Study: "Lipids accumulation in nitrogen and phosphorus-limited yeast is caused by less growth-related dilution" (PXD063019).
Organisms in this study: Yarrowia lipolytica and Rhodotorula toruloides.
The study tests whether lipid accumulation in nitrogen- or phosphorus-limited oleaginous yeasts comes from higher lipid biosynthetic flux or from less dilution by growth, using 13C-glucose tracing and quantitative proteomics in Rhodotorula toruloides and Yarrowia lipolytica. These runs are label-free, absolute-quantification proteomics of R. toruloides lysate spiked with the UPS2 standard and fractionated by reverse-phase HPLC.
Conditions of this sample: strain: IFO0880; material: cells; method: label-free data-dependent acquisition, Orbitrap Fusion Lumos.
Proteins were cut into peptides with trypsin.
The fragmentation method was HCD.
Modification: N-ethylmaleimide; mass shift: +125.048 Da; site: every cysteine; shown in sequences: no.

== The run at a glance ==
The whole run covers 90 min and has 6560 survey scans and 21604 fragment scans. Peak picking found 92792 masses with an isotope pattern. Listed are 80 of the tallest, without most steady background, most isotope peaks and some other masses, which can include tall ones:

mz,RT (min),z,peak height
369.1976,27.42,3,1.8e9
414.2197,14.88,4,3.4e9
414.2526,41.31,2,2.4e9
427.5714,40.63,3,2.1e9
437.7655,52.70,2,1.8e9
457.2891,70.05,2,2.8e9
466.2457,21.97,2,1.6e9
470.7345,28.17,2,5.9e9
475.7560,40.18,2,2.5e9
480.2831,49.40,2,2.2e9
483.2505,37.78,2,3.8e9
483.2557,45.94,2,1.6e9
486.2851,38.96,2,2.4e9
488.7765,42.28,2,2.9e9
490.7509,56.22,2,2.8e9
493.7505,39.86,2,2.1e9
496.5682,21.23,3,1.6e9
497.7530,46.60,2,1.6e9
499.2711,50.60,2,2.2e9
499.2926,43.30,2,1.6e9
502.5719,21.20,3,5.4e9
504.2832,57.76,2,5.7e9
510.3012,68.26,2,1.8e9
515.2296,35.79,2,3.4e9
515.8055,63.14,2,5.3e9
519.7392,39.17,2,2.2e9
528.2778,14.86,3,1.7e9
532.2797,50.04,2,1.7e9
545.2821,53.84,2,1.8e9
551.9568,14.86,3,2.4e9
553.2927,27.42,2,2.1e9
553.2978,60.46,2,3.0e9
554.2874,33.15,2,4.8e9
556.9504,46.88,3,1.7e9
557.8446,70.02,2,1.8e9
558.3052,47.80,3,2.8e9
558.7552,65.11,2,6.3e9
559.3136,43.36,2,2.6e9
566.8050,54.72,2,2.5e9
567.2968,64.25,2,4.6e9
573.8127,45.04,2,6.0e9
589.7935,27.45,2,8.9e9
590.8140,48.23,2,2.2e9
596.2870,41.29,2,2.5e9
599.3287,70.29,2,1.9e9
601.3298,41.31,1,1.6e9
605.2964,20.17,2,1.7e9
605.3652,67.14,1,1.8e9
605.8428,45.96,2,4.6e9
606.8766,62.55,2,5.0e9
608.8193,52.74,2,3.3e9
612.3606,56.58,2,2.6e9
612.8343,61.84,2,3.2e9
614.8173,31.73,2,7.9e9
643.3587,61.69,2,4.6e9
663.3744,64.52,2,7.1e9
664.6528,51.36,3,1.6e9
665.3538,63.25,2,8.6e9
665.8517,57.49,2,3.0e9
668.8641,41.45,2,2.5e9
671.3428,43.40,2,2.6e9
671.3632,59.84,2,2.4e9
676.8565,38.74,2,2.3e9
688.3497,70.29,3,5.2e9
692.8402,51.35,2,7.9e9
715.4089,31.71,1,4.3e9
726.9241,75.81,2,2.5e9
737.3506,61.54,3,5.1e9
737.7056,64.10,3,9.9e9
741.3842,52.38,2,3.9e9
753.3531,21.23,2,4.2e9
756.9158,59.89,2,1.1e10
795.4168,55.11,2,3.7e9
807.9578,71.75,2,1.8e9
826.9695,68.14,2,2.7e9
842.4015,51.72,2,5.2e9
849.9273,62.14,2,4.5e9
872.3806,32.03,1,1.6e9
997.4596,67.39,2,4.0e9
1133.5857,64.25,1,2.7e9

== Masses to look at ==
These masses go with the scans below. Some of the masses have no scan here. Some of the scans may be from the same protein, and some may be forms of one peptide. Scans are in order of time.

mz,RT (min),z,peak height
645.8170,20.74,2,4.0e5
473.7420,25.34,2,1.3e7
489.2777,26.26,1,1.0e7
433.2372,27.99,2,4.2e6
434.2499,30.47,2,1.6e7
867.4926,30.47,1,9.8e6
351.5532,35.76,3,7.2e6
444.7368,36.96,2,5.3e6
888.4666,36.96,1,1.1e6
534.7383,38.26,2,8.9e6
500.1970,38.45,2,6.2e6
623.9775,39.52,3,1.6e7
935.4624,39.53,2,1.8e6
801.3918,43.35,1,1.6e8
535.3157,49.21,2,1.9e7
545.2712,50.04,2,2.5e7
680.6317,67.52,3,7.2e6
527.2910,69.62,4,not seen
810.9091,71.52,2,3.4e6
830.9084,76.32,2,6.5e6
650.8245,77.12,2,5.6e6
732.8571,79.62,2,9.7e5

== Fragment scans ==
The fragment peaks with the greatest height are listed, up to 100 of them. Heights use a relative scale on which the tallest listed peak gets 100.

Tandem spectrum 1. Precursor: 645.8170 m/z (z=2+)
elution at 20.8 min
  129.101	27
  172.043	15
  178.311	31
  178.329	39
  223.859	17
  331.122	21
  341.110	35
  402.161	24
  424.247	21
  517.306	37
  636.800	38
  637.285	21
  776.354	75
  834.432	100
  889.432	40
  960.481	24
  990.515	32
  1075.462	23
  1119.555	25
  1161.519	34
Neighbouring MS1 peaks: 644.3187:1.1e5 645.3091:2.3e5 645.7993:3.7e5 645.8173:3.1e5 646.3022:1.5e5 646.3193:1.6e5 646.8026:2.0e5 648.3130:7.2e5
Candidate sequences: unknown

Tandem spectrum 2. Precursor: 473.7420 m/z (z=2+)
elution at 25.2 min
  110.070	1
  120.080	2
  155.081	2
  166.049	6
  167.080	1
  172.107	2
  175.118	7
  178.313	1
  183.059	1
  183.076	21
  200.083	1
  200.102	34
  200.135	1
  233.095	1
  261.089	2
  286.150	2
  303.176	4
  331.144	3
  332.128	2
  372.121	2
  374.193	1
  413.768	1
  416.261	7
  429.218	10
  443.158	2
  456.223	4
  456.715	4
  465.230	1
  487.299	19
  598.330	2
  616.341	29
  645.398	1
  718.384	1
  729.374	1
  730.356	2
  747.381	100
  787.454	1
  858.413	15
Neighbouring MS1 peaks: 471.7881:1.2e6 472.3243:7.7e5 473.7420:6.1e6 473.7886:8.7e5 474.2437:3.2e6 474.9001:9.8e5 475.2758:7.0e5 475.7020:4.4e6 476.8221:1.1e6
Candidate sequences:
1. AQMEALQR (99%)
Annotation:
y1: 175.118
y2: 303.176
y3: 416.261
y4: 487.299
y5: 616.341
y6: 747.381
y6^2: 374.193
b2: 200.102
b3: 331.144
y2-NH3: 286.150
y5-H2O: 598.330
y6-H2O: 729.374
y6-NH3: 730.356
y7-NH3: 858.413
y7-H2O^2: 429.218
b2-NH3: 183.076
b4-NH3: 443.158
a2: 172.107
precursor-NH3^2: 465.230
internal-ME-CO: 233.095
internal-ME: 261.089
internal-MEA: 332.128

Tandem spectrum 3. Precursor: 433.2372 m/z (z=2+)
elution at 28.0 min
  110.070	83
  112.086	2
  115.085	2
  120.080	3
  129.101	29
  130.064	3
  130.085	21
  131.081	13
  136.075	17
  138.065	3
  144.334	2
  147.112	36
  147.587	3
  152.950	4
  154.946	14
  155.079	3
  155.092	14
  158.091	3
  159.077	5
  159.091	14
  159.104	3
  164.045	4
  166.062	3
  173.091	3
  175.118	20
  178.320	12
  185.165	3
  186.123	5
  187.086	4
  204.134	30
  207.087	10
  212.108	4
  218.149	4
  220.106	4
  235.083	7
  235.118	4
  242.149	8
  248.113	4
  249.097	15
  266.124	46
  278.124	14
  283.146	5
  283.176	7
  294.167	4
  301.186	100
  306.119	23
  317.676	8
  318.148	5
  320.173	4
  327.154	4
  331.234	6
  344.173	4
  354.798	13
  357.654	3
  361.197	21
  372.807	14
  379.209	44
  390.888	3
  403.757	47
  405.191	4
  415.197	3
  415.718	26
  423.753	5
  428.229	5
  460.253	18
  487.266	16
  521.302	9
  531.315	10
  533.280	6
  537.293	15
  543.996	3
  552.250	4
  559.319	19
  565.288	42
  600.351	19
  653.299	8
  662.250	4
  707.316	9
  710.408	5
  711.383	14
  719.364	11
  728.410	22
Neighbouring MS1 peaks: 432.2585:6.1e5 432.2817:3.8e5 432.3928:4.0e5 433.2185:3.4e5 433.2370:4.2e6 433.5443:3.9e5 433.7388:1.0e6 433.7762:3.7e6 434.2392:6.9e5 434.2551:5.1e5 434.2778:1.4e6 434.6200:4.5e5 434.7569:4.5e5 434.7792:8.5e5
Candidate sequences:
1. HQIWPGK (99%)
Annotation:
y1: 147.112
y2: 204.134
y3: 301.186
y4: 487.266
y5: 600.351
y6: 728.410
b2: 266.124
b3: 379.209
b4: 565.288
b4^2: 283.146
b6: 719.364
y1-H2O: 129.101
y1-NH3: 130.085
y2-H2O: 186.123
y3-H2O: 283.176
y6-NH3: 711.383
b2-H2O: 248.113
b2-NH3: 249.097
b3-H2O: 361.197
a4: 537.293
internal-PG: 155.079
internal-QI: 242.149
internal-QIW: 428.229
immonium H: 110.070
immonium W: 159.091

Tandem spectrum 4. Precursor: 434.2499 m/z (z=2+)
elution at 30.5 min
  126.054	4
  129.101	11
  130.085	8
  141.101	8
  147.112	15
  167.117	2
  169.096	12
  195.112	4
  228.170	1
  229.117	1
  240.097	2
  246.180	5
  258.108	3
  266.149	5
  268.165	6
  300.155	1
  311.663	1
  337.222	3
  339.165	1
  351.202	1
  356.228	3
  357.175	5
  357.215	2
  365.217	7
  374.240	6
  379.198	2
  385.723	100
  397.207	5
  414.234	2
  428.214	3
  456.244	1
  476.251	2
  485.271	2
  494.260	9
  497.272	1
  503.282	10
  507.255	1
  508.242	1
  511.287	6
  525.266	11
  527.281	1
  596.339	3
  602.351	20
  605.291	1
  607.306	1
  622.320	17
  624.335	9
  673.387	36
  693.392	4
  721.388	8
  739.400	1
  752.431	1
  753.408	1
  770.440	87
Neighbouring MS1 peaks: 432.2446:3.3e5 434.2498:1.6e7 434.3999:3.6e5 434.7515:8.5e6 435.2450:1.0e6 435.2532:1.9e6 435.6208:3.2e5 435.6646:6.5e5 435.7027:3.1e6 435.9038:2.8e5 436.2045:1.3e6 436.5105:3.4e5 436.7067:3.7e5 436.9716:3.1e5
Candidate sequences:
1. S[-18.0106]VPVEGAVK (85%)
Annotation:
y1: 147.112
y2: 246.180
y4: 374.240
y5: 503.282
y6: 602.351
b2: 169.096
b3: 266.149
b4: 365.217
b5: 494.260
b7: 622.320
b8: 721.388
y1-H2O: 129.101
y1-NH3: 130.085
y2-H2O: 228.170
y4-H2O: 356.228
y4-NH3: 357.215
y5-H2O: 485.271
b5-H2O: 476.251
a2: 141.101
a4: 337.222
a8: 693.392
internal-EGA-H2O: 240.097
internal-EGA: 258.108
internal-VEGA: 357.175

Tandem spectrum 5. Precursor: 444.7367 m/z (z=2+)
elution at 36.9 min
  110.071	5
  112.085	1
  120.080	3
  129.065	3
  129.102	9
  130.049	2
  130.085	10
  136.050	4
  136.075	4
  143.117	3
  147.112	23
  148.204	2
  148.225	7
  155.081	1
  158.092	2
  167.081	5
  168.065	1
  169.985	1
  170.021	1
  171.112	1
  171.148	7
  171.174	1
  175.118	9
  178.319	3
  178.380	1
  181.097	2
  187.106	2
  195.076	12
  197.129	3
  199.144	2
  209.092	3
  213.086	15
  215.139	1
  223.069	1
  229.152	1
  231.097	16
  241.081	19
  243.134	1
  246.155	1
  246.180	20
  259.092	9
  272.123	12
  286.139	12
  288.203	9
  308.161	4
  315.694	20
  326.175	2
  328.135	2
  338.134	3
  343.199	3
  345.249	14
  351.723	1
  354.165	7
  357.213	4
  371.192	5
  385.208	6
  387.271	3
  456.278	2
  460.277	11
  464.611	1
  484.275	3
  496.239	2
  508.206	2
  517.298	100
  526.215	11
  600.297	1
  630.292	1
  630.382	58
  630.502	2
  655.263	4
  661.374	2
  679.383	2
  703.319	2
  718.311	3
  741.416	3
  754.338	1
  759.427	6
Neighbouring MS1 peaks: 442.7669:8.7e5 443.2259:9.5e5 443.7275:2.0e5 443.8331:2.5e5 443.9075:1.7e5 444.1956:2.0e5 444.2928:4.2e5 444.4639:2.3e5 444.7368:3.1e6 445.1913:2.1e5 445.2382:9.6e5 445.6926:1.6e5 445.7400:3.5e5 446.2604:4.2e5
Candidate sequences:
1. EELGDVVK (99%)
Annotation:
y1: 147.112
y2: 246.180
y3: 345.249
y4: 460.277
y5: 517.298
y6: 630.382
y6^2: 315.694
y7: 759.427
b2: 259.092
y1-H2O: 129.102
y1-NH3: 130.085
y2-NH3: 229.152
y7-H2O: 741.416
b2-H2O: 241.081
b3-H2O: 354.165
b5-H2O: 526.215
a2: 231.097
internal-LG-CO: 143.117
internal-LG: 171.112
internal-VV-CO: 171.148
internal-VV: 199.144
internal-EL-CO: 215.139
internal-EL: 243.134
internal-GDV: 272.123
internal-LGD: 286.139
internal-GDVV: 371.192
internal-LGDV: 385.208

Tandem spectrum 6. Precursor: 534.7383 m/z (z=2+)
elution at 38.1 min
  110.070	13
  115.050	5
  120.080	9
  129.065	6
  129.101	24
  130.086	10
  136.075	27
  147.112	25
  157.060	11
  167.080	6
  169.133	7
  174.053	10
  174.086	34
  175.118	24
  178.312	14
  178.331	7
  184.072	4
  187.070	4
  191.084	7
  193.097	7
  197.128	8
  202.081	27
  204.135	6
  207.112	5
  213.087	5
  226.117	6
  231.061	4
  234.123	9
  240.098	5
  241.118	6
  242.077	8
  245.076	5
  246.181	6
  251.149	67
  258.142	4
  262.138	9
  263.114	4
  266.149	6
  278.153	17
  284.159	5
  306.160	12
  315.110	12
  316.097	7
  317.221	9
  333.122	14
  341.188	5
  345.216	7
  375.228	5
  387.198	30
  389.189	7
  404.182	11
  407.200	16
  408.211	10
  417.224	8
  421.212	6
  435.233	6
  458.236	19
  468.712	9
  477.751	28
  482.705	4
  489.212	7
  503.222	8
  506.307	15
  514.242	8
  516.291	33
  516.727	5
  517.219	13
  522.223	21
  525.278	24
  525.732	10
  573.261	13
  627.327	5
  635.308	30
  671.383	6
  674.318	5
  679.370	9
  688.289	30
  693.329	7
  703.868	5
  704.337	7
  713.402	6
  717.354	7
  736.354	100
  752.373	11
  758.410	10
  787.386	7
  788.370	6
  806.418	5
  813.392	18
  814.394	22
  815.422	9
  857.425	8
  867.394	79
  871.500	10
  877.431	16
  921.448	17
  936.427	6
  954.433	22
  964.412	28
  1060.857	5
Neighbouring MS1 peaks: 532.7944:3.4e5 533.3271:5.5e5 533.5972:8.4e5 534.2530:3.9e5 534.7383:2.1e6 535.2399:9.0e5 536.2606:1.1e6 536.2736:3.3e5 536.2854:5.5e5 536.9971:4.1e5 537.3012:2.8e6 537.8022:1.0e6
Candidate sequences:
1. NSMTLDEMK (99%)
Annotation:
y1: 147.112
y2: 278.153
y3: 407.200
y4: 522.223
y5: 635.308
y6: 736.354
y7: 867.394
y8: 954.433
b2: 202.081
b3: 333.122
y1-H2O: 129.101
y1-NH3: 130.086
y3-H2O: 389.189
y8-H2O^2: 468.712
b2-H2O: 184.072
b3-H2O: 315.110
b3-NH3: 316.097
a2: 174.086
precursor-H2O^2: 525.732

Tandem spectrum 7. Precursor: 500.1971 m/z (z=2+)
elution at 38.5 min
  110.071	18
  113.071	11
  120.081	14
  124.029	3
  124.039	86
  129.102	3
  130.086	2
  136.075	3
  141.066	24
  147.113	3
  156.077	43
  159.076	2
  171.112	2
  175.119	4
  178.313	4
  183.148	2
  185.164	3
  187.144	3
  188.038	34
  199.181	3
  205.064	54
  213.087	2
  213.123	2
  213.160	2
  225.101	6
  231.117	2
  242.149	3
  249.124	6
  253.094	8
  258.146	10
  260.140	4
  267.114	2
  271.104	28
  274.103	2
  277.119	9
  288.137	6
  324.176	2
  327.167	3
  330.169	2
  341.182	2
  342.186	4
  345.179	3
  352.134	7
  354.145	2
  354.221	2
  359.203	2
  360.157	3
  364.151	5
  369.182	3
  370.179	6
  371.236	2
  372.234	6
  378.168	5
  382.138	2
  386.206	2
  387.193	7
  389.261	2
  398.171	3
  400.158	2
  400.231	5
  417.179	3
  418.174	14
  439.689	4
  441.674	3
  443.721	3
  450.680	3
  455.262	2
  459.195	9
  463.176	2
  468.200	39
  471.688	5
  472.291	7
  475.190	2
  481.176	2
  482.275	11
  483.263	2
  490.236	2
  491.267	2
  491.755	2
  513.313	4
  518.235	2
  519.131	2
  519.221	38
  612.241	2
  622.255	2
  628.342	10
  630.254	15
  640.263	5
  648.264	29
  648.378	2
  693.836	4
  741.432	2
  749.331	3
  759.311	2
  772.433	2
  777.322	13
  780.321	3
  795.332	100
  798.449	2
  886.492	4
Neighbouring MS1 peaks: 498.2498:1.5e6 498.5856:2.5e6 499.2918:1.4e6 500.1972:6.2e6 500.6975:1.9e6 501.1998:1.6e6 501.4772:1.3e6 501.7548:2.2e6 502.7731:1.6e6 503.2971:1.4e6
Candidate sequences: unassigned

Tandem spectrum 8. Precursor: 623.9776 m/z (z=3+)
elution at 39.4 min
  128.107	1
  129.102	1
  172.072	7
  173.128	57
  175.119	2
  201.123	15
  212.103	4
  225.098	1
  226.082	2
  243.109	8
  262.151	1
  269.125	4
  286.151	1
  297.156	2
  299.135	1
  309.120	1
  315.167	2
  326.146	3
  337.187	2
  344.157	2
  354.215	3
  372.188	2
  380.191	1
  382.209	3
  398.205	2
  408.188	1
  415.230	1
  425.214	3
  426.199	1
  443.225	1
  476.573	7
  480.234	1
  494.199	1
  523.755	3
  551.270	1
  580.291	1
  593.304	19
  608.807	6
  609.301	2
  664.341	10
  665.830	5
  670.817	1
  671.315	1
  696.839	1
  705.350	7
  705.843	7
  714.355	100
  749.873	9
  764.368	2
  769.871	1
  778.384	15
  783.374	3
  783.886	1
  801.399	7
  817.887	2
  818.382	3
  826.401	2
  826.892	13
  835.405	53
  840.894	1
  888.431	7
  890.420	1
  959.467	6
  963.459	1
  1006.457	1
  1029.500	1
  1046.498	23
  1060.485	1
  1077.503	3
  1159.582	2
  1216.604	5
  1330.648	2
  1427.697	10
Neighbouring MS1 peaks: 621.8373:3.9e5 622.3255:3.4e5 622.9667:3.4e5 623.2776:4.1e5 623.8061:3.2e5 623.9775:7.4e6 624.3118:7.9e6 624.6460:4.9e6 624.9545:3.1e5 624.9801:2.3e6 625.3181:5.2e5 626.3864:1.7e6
Candidate sequences:
1. TVNGAPNGISASHAPSFSR (99%)
Annotation:
y1: 175.119
y2: 262.151
y5: 593.304
y5^2: 297.156
y6: 664.341
y7: 801.399
y8: 888.431
y9: 959.467
y9^2: 480.234
y10: 1046.498
y10^2: 523.755
y11: 1159.582
y11^2: 580.291
y12: 1216.604
y12^2: 608.807
y13: 1330.648
y13^2: 665.830
y14: 1427.697
y14^2: 714.355
y15^2: 749.873
y16^2: 778.384
y17^2: 835.405
b2: 201.123
b3: 315.167
b4: 372.188
b5: 443.225
y14-H2O^2: 705.350
y14-NH3^2: 705.843
y16-NH3^2: 769.871
y17-H2O^2: 826.401
y17-NH3^2: 826.892
b5-H2O: 425.214
b5-NH3: 426.199
a2: 173.128
a5: 415.230
internal-NG: 172.072
internal-PN: 212.103
internal-SH: 225.098
internal-NGA: 243.109
internal-PNG: 269.125
internal-PNGI: 382.209

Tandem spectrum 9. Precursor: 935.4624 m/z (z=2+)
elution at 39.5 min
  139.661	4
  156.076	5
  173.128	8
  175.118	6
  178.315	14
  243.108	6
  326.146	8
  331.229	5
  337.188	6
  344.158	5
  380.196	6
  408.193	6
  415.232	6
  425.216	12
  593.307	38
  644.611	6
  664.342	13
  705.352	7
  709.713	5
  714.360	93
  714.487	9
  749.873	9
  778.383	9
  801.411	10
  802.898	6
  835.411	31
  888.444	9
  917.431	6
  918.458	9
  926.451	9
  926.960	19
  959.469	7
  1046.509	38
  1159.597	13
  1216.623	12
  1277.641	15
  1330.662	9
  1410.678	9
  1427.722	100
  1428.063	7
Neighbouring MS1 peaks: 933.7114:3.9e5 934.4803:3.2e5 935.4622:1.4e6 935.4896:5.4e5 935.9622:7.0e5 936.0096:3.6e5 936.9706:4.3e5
Same neutral mass as scan 8, in a different charge state and at about the same time. Recurring here: scan 8's y11, y12, y13, y14, y14^2, y15^2, y16^2 and y17^2.
Candidate sequences:
1. TVNGAPNGISASHAPSFSR (99%)
Annotation:
y1: 175.118
y5: 593.307
y6: 664.342
y7: 801.411
y8: 888.444
y9: 959.469
y10: 1046.509
y11: 1159.597
y12: 1216.623
y13: 1330.662
y14: 1427.722
y14^2: 714.360
y15^2: 749.873
y16^2: 778.383
y17^2: 835.411
b14: 1277.641
y14-NH3: 1410.678
y14-H2O^2: 705.352
b5-H2O: 425.216
a2: 173.128
precursor-H2O^2: 926.451
precursor-NH3^2: 926.960

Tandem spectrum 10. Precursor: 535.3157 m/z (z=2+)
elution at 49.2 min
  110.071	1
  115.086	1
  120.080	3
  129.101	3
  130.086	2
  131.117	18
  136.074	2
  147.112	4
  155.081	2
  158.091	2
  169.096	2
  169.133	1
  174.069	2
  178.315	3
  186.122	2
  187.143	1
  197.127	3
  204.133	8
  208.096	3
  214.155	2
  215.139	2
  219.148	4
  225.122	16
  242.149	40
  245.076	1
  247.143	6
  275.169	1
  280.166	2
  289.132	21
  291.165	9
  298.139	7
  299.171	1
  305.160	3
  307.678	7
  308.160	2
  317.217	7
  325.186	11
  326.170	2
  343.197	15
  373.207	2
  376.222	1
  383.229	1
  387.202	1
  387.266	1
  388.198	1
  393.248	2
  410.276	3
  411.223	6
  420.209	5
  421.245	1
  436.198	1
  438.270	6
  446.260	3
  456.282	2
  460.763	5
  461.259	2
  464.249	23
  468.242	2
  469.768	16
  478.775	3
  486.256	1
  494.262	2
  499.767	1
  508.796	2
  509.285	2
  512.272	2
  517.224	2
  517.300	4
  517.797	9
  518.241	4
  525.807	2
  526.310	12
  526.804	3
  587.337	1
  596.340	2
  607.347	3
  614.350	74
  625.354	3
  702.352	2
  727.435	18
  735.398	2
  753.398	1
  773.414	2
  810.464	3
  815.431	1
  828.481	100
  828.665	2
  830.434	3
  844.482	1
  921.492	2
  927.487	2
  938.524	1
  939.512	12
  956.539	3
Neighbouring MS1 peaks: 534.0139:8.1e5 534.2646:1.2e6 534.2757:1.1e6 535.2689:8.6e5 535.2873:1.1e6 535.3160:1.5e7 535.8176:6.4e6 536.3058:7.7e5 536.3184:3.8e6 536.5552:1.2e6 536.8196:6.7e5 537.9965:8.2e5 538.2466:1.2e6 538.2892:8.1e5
Candidate sequences:
1. LQTLPAELGK (99%)
Annotation:
y1: 147.112
y2: 204.133
y3: 317.217
y4: 446.260
y5: 517.300
y6: 614.350
y6^2: 307.678
y7: 727.435
y8: 828.481
y9: 956.539
y9^2: 478.775
b2: 242.149
b3: 343.197
b4: 456.282
y1-H2O: 129.101
y1-NH3: 130.086
y2-H2O: 186.122
y6-H2O: 596.340
y8-H2O: 810.464
y9-H2O: 938.524
y9-NH3: 939.512
y9-H2O^2: 469.768
b2-NH3: 225.122
b3-H2O: 325.186
b3-NH3: 326.170
b4-H2O: 438.270
b6-NH3: 607.347
b7-H2O: 735.398
a2: 214.155
precursor-H2O^2: 526.310
precursor-NH3^2: 526.804
internal-PA: 169.096
internal-TL-CO: 187.143
internal-TL-H2O: 197.127
internal-TL: 215.139
internal-PAE: 298.139
internal-TLPA: 383.229
internal-LPAE: 411.223
internal-PAELG: 468.242

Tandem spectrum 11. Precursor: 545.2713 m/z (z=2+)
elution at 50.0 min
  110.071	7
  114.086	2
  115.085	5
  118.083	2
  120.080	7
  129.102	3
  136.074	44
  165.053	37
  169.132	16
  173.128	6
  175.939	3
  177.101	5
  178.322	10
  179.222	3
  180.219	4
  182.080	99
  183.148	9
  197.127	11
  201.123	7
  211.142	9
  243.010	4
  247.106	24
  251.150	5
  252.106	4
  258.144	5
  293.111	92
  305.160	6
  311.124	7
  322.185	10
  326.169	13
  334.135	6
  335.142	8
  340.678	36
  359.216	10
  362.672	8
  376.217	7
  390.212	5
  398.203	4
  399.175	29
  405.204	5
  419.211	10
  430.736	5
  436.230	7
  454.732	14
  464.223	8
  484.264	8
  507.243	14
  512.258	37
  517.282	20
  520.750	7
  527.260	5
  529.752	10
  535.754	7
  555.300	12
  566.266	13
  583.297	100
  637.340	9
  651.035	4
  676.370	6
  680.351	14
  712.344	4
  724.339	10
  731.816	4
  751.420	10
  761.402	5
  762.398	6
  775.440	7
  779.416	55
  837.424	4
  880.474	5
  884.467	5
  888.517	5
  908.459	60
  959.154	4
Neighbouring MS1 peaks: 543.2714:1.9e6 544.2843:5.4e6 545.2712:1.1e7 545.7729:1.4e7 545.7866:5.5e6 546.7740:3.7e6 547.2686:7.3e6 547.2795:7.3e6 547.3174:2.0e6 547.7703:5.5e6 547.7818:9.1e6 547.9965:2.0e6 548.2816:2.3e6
Candidate sequences:
1. FNHLAPVEY (99%)
Annotation:
y1: 182.080
y2: 311.124
y4: 507.243
b3: 399.175
b4: 512.258
b5: 583.297
b6: 680.351
b6^2: 340.678
b7: 779.416
b7^2: 390.212
b8: 908.459
b8^2: 454.732
y2-H2O: 293.111
b5-NH3: 566.266
b7-H2O: 761.402
a4: 484.264
a5: 555.300
a7: 751.420
internal-PV-CO: 169.132
internal-PV: 197.127
internal-HL: 251.150
internal-NH: 252.106
internal-HLA: 322.185
internal-PVE: 326.169
internal-NHLA: 436.230
immonium H: 110.071
immonium F: 120.080
immonium Y: 136.074

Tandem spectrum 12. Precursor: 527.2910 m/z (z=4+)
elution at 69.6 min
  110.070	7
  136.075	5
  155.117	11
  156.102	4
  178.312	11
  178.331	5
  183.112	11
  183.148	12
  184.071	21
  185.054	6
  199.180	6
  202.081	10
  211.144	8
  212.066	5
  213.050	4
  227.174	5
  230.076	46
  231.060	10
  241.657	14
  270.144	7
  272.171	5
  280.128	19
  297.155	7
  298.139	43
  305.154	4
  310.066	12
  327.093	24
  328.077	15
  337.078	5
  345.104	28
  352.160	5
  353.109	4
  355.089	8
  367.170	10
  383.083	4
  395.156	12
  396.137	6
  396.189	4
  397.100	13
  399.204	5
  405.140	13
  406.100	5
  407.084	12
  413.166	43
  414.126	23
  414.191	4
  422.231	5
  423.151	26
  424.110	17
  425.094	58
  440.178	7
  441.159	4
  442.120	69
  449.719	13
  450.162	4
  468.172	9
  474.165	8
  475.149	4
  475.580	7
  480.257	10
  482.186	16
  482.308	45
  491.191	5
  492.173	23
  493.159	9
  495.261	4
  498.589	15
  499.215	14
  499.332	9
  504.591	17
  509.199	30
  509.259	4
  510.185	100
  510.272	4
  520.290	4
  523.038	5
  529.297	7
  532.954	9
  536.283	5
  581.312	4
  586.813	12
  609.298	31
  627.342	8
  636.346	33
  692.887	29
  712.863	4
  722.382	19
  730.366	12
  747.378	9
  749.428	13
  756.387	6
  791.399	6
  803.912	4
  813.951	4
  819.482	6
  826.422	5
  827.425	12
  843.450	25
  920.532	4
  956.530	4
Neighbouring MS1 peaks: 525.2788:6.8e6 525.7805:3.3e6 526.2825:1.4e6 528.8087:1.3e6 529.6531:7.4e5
Candidate sequences:
1. HGTAIELLVDHTHSIPIPR (99%)
Annotation:
y2: 272.171
y4: 482.308
y4^2: 241.657
y7: 819.482
y8: 920.532
y9^2: 529.297
y10^2: 586.813
y11^2: 636.346
y12^2: 692.887
y13^2: 749.428
y14^2: 813.951
y17^2: 956.530
b4: 367.170
b5: 480.257
b6: 609.298
b6^2: 305.154
b7: 722.382
b13^2: 712.863
b13^3: 475.580
b14^2: 756.387
b14^3: 504.591
y9-H2O^2: 520.290
y11-H2O^2: 627.342
b14-H2O^2: 747.378
b15-H2O^2: 803.912
precursor-NH3^4: 523.038
internal-VDH: 352.160
immonium H: 110.070

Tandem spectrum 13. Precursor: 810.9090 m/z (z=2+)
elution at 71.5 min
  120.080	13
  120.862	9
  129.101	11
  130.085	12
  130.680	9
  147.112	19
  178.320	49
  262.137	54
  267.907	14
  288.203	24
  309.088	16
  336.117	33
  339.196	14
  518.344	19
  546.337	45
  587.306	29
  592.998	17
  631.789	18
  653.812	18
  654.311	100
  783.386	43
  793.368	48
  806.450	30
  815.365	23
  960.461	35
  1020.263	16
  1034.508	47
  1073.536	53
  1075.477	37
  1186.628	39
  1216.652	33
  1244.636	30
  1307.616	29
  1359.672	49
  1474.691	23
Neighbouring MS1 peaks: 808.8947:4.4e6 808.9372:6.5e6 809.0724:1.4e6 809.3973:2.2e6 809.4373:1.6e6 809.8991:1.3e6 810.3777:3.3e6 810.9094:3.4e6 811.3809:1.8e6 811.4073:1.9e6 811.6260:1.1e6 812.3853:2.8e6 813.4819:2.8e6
Candidate sequences:
1. RIYIPYCPIDDK (90%)
Annotation:
y1: 147.112
y2: 262.137
y5: 587.306
y6: 815.365
y8: 1075.477
b4: 546.337
b6: 806.450
b7: 1034.508
b9: 1244.636
b10: 1359.672
b11: 1474.691
y1-H2O: 129.101
y1-NH3: 130.085
a4: 518.344
a9: 1216.652

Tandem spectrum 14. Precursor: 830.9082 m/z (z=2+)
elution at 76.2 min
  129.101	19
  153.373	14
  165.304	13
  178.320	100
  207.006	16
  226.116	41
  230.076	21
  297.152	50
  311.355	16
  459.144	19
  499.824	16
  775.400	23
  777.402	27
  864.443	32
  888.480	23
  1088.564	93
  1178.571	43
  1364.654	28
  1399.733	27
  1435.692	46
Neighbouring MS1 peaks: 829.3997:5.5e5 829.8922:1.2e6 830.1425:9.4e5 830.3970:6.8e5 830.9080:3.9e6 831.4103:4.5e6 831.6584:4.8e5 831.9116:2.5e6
Candidate sequences:
1. PQAWWQSPLAYADK (90%)
Annotation:
y7: 777.402
y8: 864.443
y10: 1178.571
y11: 1364.654
y12: 1435.692
b2: 226.116
b3: 297.152
y1-H2O: 129.101

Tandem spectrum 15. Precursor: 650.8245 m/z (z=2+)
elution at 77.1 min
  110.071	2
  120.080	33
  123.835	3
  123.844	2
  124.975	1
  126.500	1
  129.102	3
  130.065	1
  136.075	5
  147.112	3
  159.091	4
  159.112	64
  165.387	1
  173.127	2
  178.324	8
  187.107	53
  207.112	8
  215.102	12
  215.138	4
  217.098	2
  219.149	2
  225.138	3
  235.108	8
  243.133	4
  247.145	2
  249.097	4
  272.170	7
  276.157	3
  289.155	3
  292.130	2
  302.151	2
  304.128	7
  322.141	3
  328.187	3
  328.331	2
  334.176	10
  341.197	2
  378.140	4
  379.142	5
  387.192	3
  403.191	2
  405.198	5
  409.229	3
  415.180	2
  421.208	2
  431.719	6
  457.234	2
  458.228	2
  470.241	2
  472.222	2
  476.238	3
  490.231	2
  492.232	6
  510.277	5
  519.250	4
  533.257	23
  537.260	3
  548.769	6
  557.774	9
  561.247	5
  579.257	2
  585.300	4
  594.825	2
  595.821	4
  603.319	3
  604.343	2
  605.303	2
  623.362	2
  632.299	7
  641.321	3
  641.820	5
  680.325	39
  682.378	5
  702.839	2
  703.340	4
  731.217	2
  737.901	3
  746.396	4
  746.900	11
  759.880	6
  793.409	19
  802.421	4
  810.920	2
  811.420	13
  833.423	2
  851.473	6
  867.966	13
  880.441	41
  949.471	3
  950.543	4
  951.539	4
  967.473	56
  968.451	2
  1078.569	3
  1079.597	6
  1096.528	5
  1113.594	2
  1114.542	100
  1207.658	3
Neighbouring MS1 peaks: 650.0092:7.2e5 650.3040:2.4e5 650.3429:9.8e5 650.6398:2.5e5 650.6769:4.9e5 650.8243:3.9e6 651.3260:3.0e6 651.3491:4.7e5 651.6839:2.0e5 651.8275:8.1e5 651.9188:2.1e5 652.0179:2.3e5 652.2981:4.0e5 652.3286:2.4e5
Candidate sequences:
1. SVFSSLFGAEEK (99%)
Annotation:
y1: 147.112
y2: 276.157
y3: 405.198
y4: 476.238
y5: 533.257
y6: 680.325
y7: 793.409
y8: 880.441
y9: 967.473
y10: 1114.542
y10^2: 557.774
b2: 187.107
b3: 334.176
b4: 421.208
y1-H2O: 129.102
y3-H2O: 387.192
y4-H2O: 458.228
y8-H2O^2: 431.719
y9-H2O: 949.471
y10-H2O: 1096.528
y10-H2O^2: 548.769
b5-H2O: 490.231
b6-H2O: 603.319
a2: 159.112
precursor-H2O^2: 641.820
internal-FS-CO: 207.112
internal-FS-H2O: 217.098
internal-VF-CO: 219.149
internal-FS: 235.108
internal-VF: 247.145
internal-FSS-H2O: 304.128
internal-FSS: 322.141
immonium F: 120.080

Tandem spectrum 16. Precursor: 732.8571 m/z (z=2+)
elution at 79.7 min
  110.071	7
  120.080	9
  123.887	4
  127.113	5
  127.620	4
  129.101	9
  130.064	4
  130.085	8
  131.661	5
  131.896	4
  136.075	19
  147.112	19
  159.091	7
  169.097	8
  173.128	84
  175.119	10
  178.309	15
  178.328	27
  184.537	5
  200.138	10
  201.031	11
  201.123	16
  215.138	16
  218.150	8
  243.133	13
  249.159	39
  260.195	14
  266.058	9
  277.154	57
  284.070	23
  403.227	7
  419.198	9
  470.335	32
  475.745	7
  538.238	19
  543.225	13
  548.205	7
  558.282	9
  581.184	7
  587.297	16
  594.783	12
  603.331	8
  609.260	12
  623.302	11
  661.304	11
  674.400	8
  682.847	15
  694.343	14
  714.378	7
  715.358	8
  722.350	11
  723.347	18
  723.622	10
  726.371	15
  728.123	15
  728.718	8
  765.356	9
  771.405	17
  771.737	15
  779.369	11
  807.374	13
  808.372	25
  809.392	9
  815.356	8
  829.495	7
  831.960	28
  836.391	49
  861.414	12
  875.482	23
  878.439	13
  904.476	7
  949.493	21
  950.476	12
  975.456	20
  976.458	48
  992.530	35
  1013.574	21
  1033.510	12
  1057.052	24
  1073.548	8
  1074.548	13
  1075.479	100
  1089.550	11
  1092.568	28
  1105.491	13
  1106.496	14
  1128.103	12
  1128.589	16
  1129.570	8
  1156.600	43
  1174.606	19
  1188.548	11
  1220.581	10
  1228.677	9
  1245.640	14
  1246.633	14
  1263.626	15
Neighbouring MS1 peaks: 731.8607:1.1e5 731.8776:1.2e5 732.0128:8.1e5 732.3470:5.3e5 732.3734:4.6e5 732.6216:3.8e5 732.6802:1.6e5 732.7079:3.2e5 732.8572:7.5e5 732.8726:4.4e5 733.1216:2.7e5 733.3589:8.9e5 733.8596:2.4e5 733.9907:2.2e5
Against scan 13, the neutral mass is about 156.10 Da lighter. The peaks in common include that scan's y1, y5, y6 and y8.
Candidate sequences:
1. IYIPYCPIDDK (75%)
Annotation:
y1: 147.112
y5: 587.297
y6: 815.356
y8: 1075.479
y8^2: 538.238
y9: 1188.548
y9^2: 594.783
b2: 277.154
b7: 975.456
y1-H2O: 129.101
y1-NH3: 130.085
a2: 249.159
immonium Y: 136.075

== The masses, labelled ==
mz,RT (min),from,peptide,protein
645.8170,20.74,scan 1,unlabelled,-
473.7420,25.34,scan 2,AQMEALQR,Uncharacterized protein (A0A0K3CBC9)
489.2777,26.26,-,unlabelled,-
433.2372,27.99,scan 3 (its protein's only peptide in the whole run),HQIWPGK,Phospholipase D1 (A0A2T0AAG6) (rests on one peptide)
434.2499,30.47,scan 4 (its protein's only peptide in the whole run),S[-18.0106]VPVEGAVK,Proteophosphoglycan ppg4 (A0A0K3CAU0) (rests on one peptide)
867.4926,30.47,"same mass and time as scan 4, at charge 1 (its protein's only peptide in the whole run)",S[-18.0106]VPVEGAVK,Proteophosphoglycan ppg4 (A0A0K3CAU0) (rests on one peptide)
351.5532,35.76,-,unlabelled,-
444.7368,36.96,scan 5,EELGDVVK,Uncharacterized protein (A0A0K3CBC9)
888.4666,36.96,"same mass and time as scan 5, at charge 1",EELGDVVK,Uncharacterized protein (A0A0K3CBC9)
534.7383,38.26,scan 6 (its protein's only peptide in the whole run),NSMTLDEMK,"Peptidyl-prolyl cis-trans isomerase, cyclophilin-type (A0A511K7E0) (rests on one peptide)"
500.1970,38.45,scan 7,unlabelled,-
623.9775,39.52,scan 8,TVNGAPNGISASHAPSFSR,BY PROTMAP: gi|647399996|emb|CDR45051.1| RHTO0S10e04544g1_1 [Rhodosporidium toruloides] (A0A0K3CJT1)
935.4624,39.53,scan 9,TVNGAPNGISASHAPSFSR,BY PROTMAP: gi|647399996|emb|CDR45051.1| RHTO0S10e04544g1_1 [Rhodosporidium toruloides] (A0A0K3CJT1)
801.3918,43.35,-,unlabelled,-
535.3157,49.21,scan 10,LQTLPAELGK,Adenylate cyclase (A0A0K3C8T6)
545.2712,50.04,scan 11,FNHLAPVEY,BY PROTMAP: gi|647399996|emb|CDR45051.1| RHTO0S10e04544g1_1 [Rhodosporidium toruloides] (A0A0K3CJT1)
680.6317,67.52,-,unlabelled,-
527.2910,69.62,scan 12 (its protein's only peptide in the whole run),HGTAIELLVDHTHSIPIPR,Vacuolar assembling protein VPS41 (A0A2T0A5I4) (rests on one peptide)
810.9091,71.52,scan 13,RIYIPYCPIDDK,5-formyltetrahydrofolate cyclo-ligase (A0A2T0AGM5)
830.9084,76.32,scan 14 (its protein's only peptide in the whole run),PQAWWQSPLAYADK,Putative Kex protein (A0A0K3CGF7) (rests on one peptide)
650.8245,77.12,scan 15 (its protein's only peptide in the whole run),SVFSSLFGAEEK,60Kd inner membrane protein-domain containing protein (A0A0K3CL17) (rests on one peptide)
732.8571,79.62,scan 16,IYIPYCPIDDK (uncertain),"5-formyltetrahydrofolate cyclo-ligase (A0A2T0AGM5), if the peptide is right"

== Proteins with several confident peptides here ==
- Scans 2 and 5: 2 peptides of Uncharacterized protein (FGENESH: predicted gene_1.302, A0A0K3CBC9). These scans cover residues 288-295 and 308-315 of its 346 residues.
- Scans 8, 9 and 11: 2 peptides of BY PROTMAP: gi|647399996|emb|CDR45051.1| RHTO0S10e04544g1_1 [Rhodosporidium toruloides] (FGENESH: predicted gene_6.219, A0A0K3CJT1). These scans cover residues 376-394 and 442-450 of its 599 residues.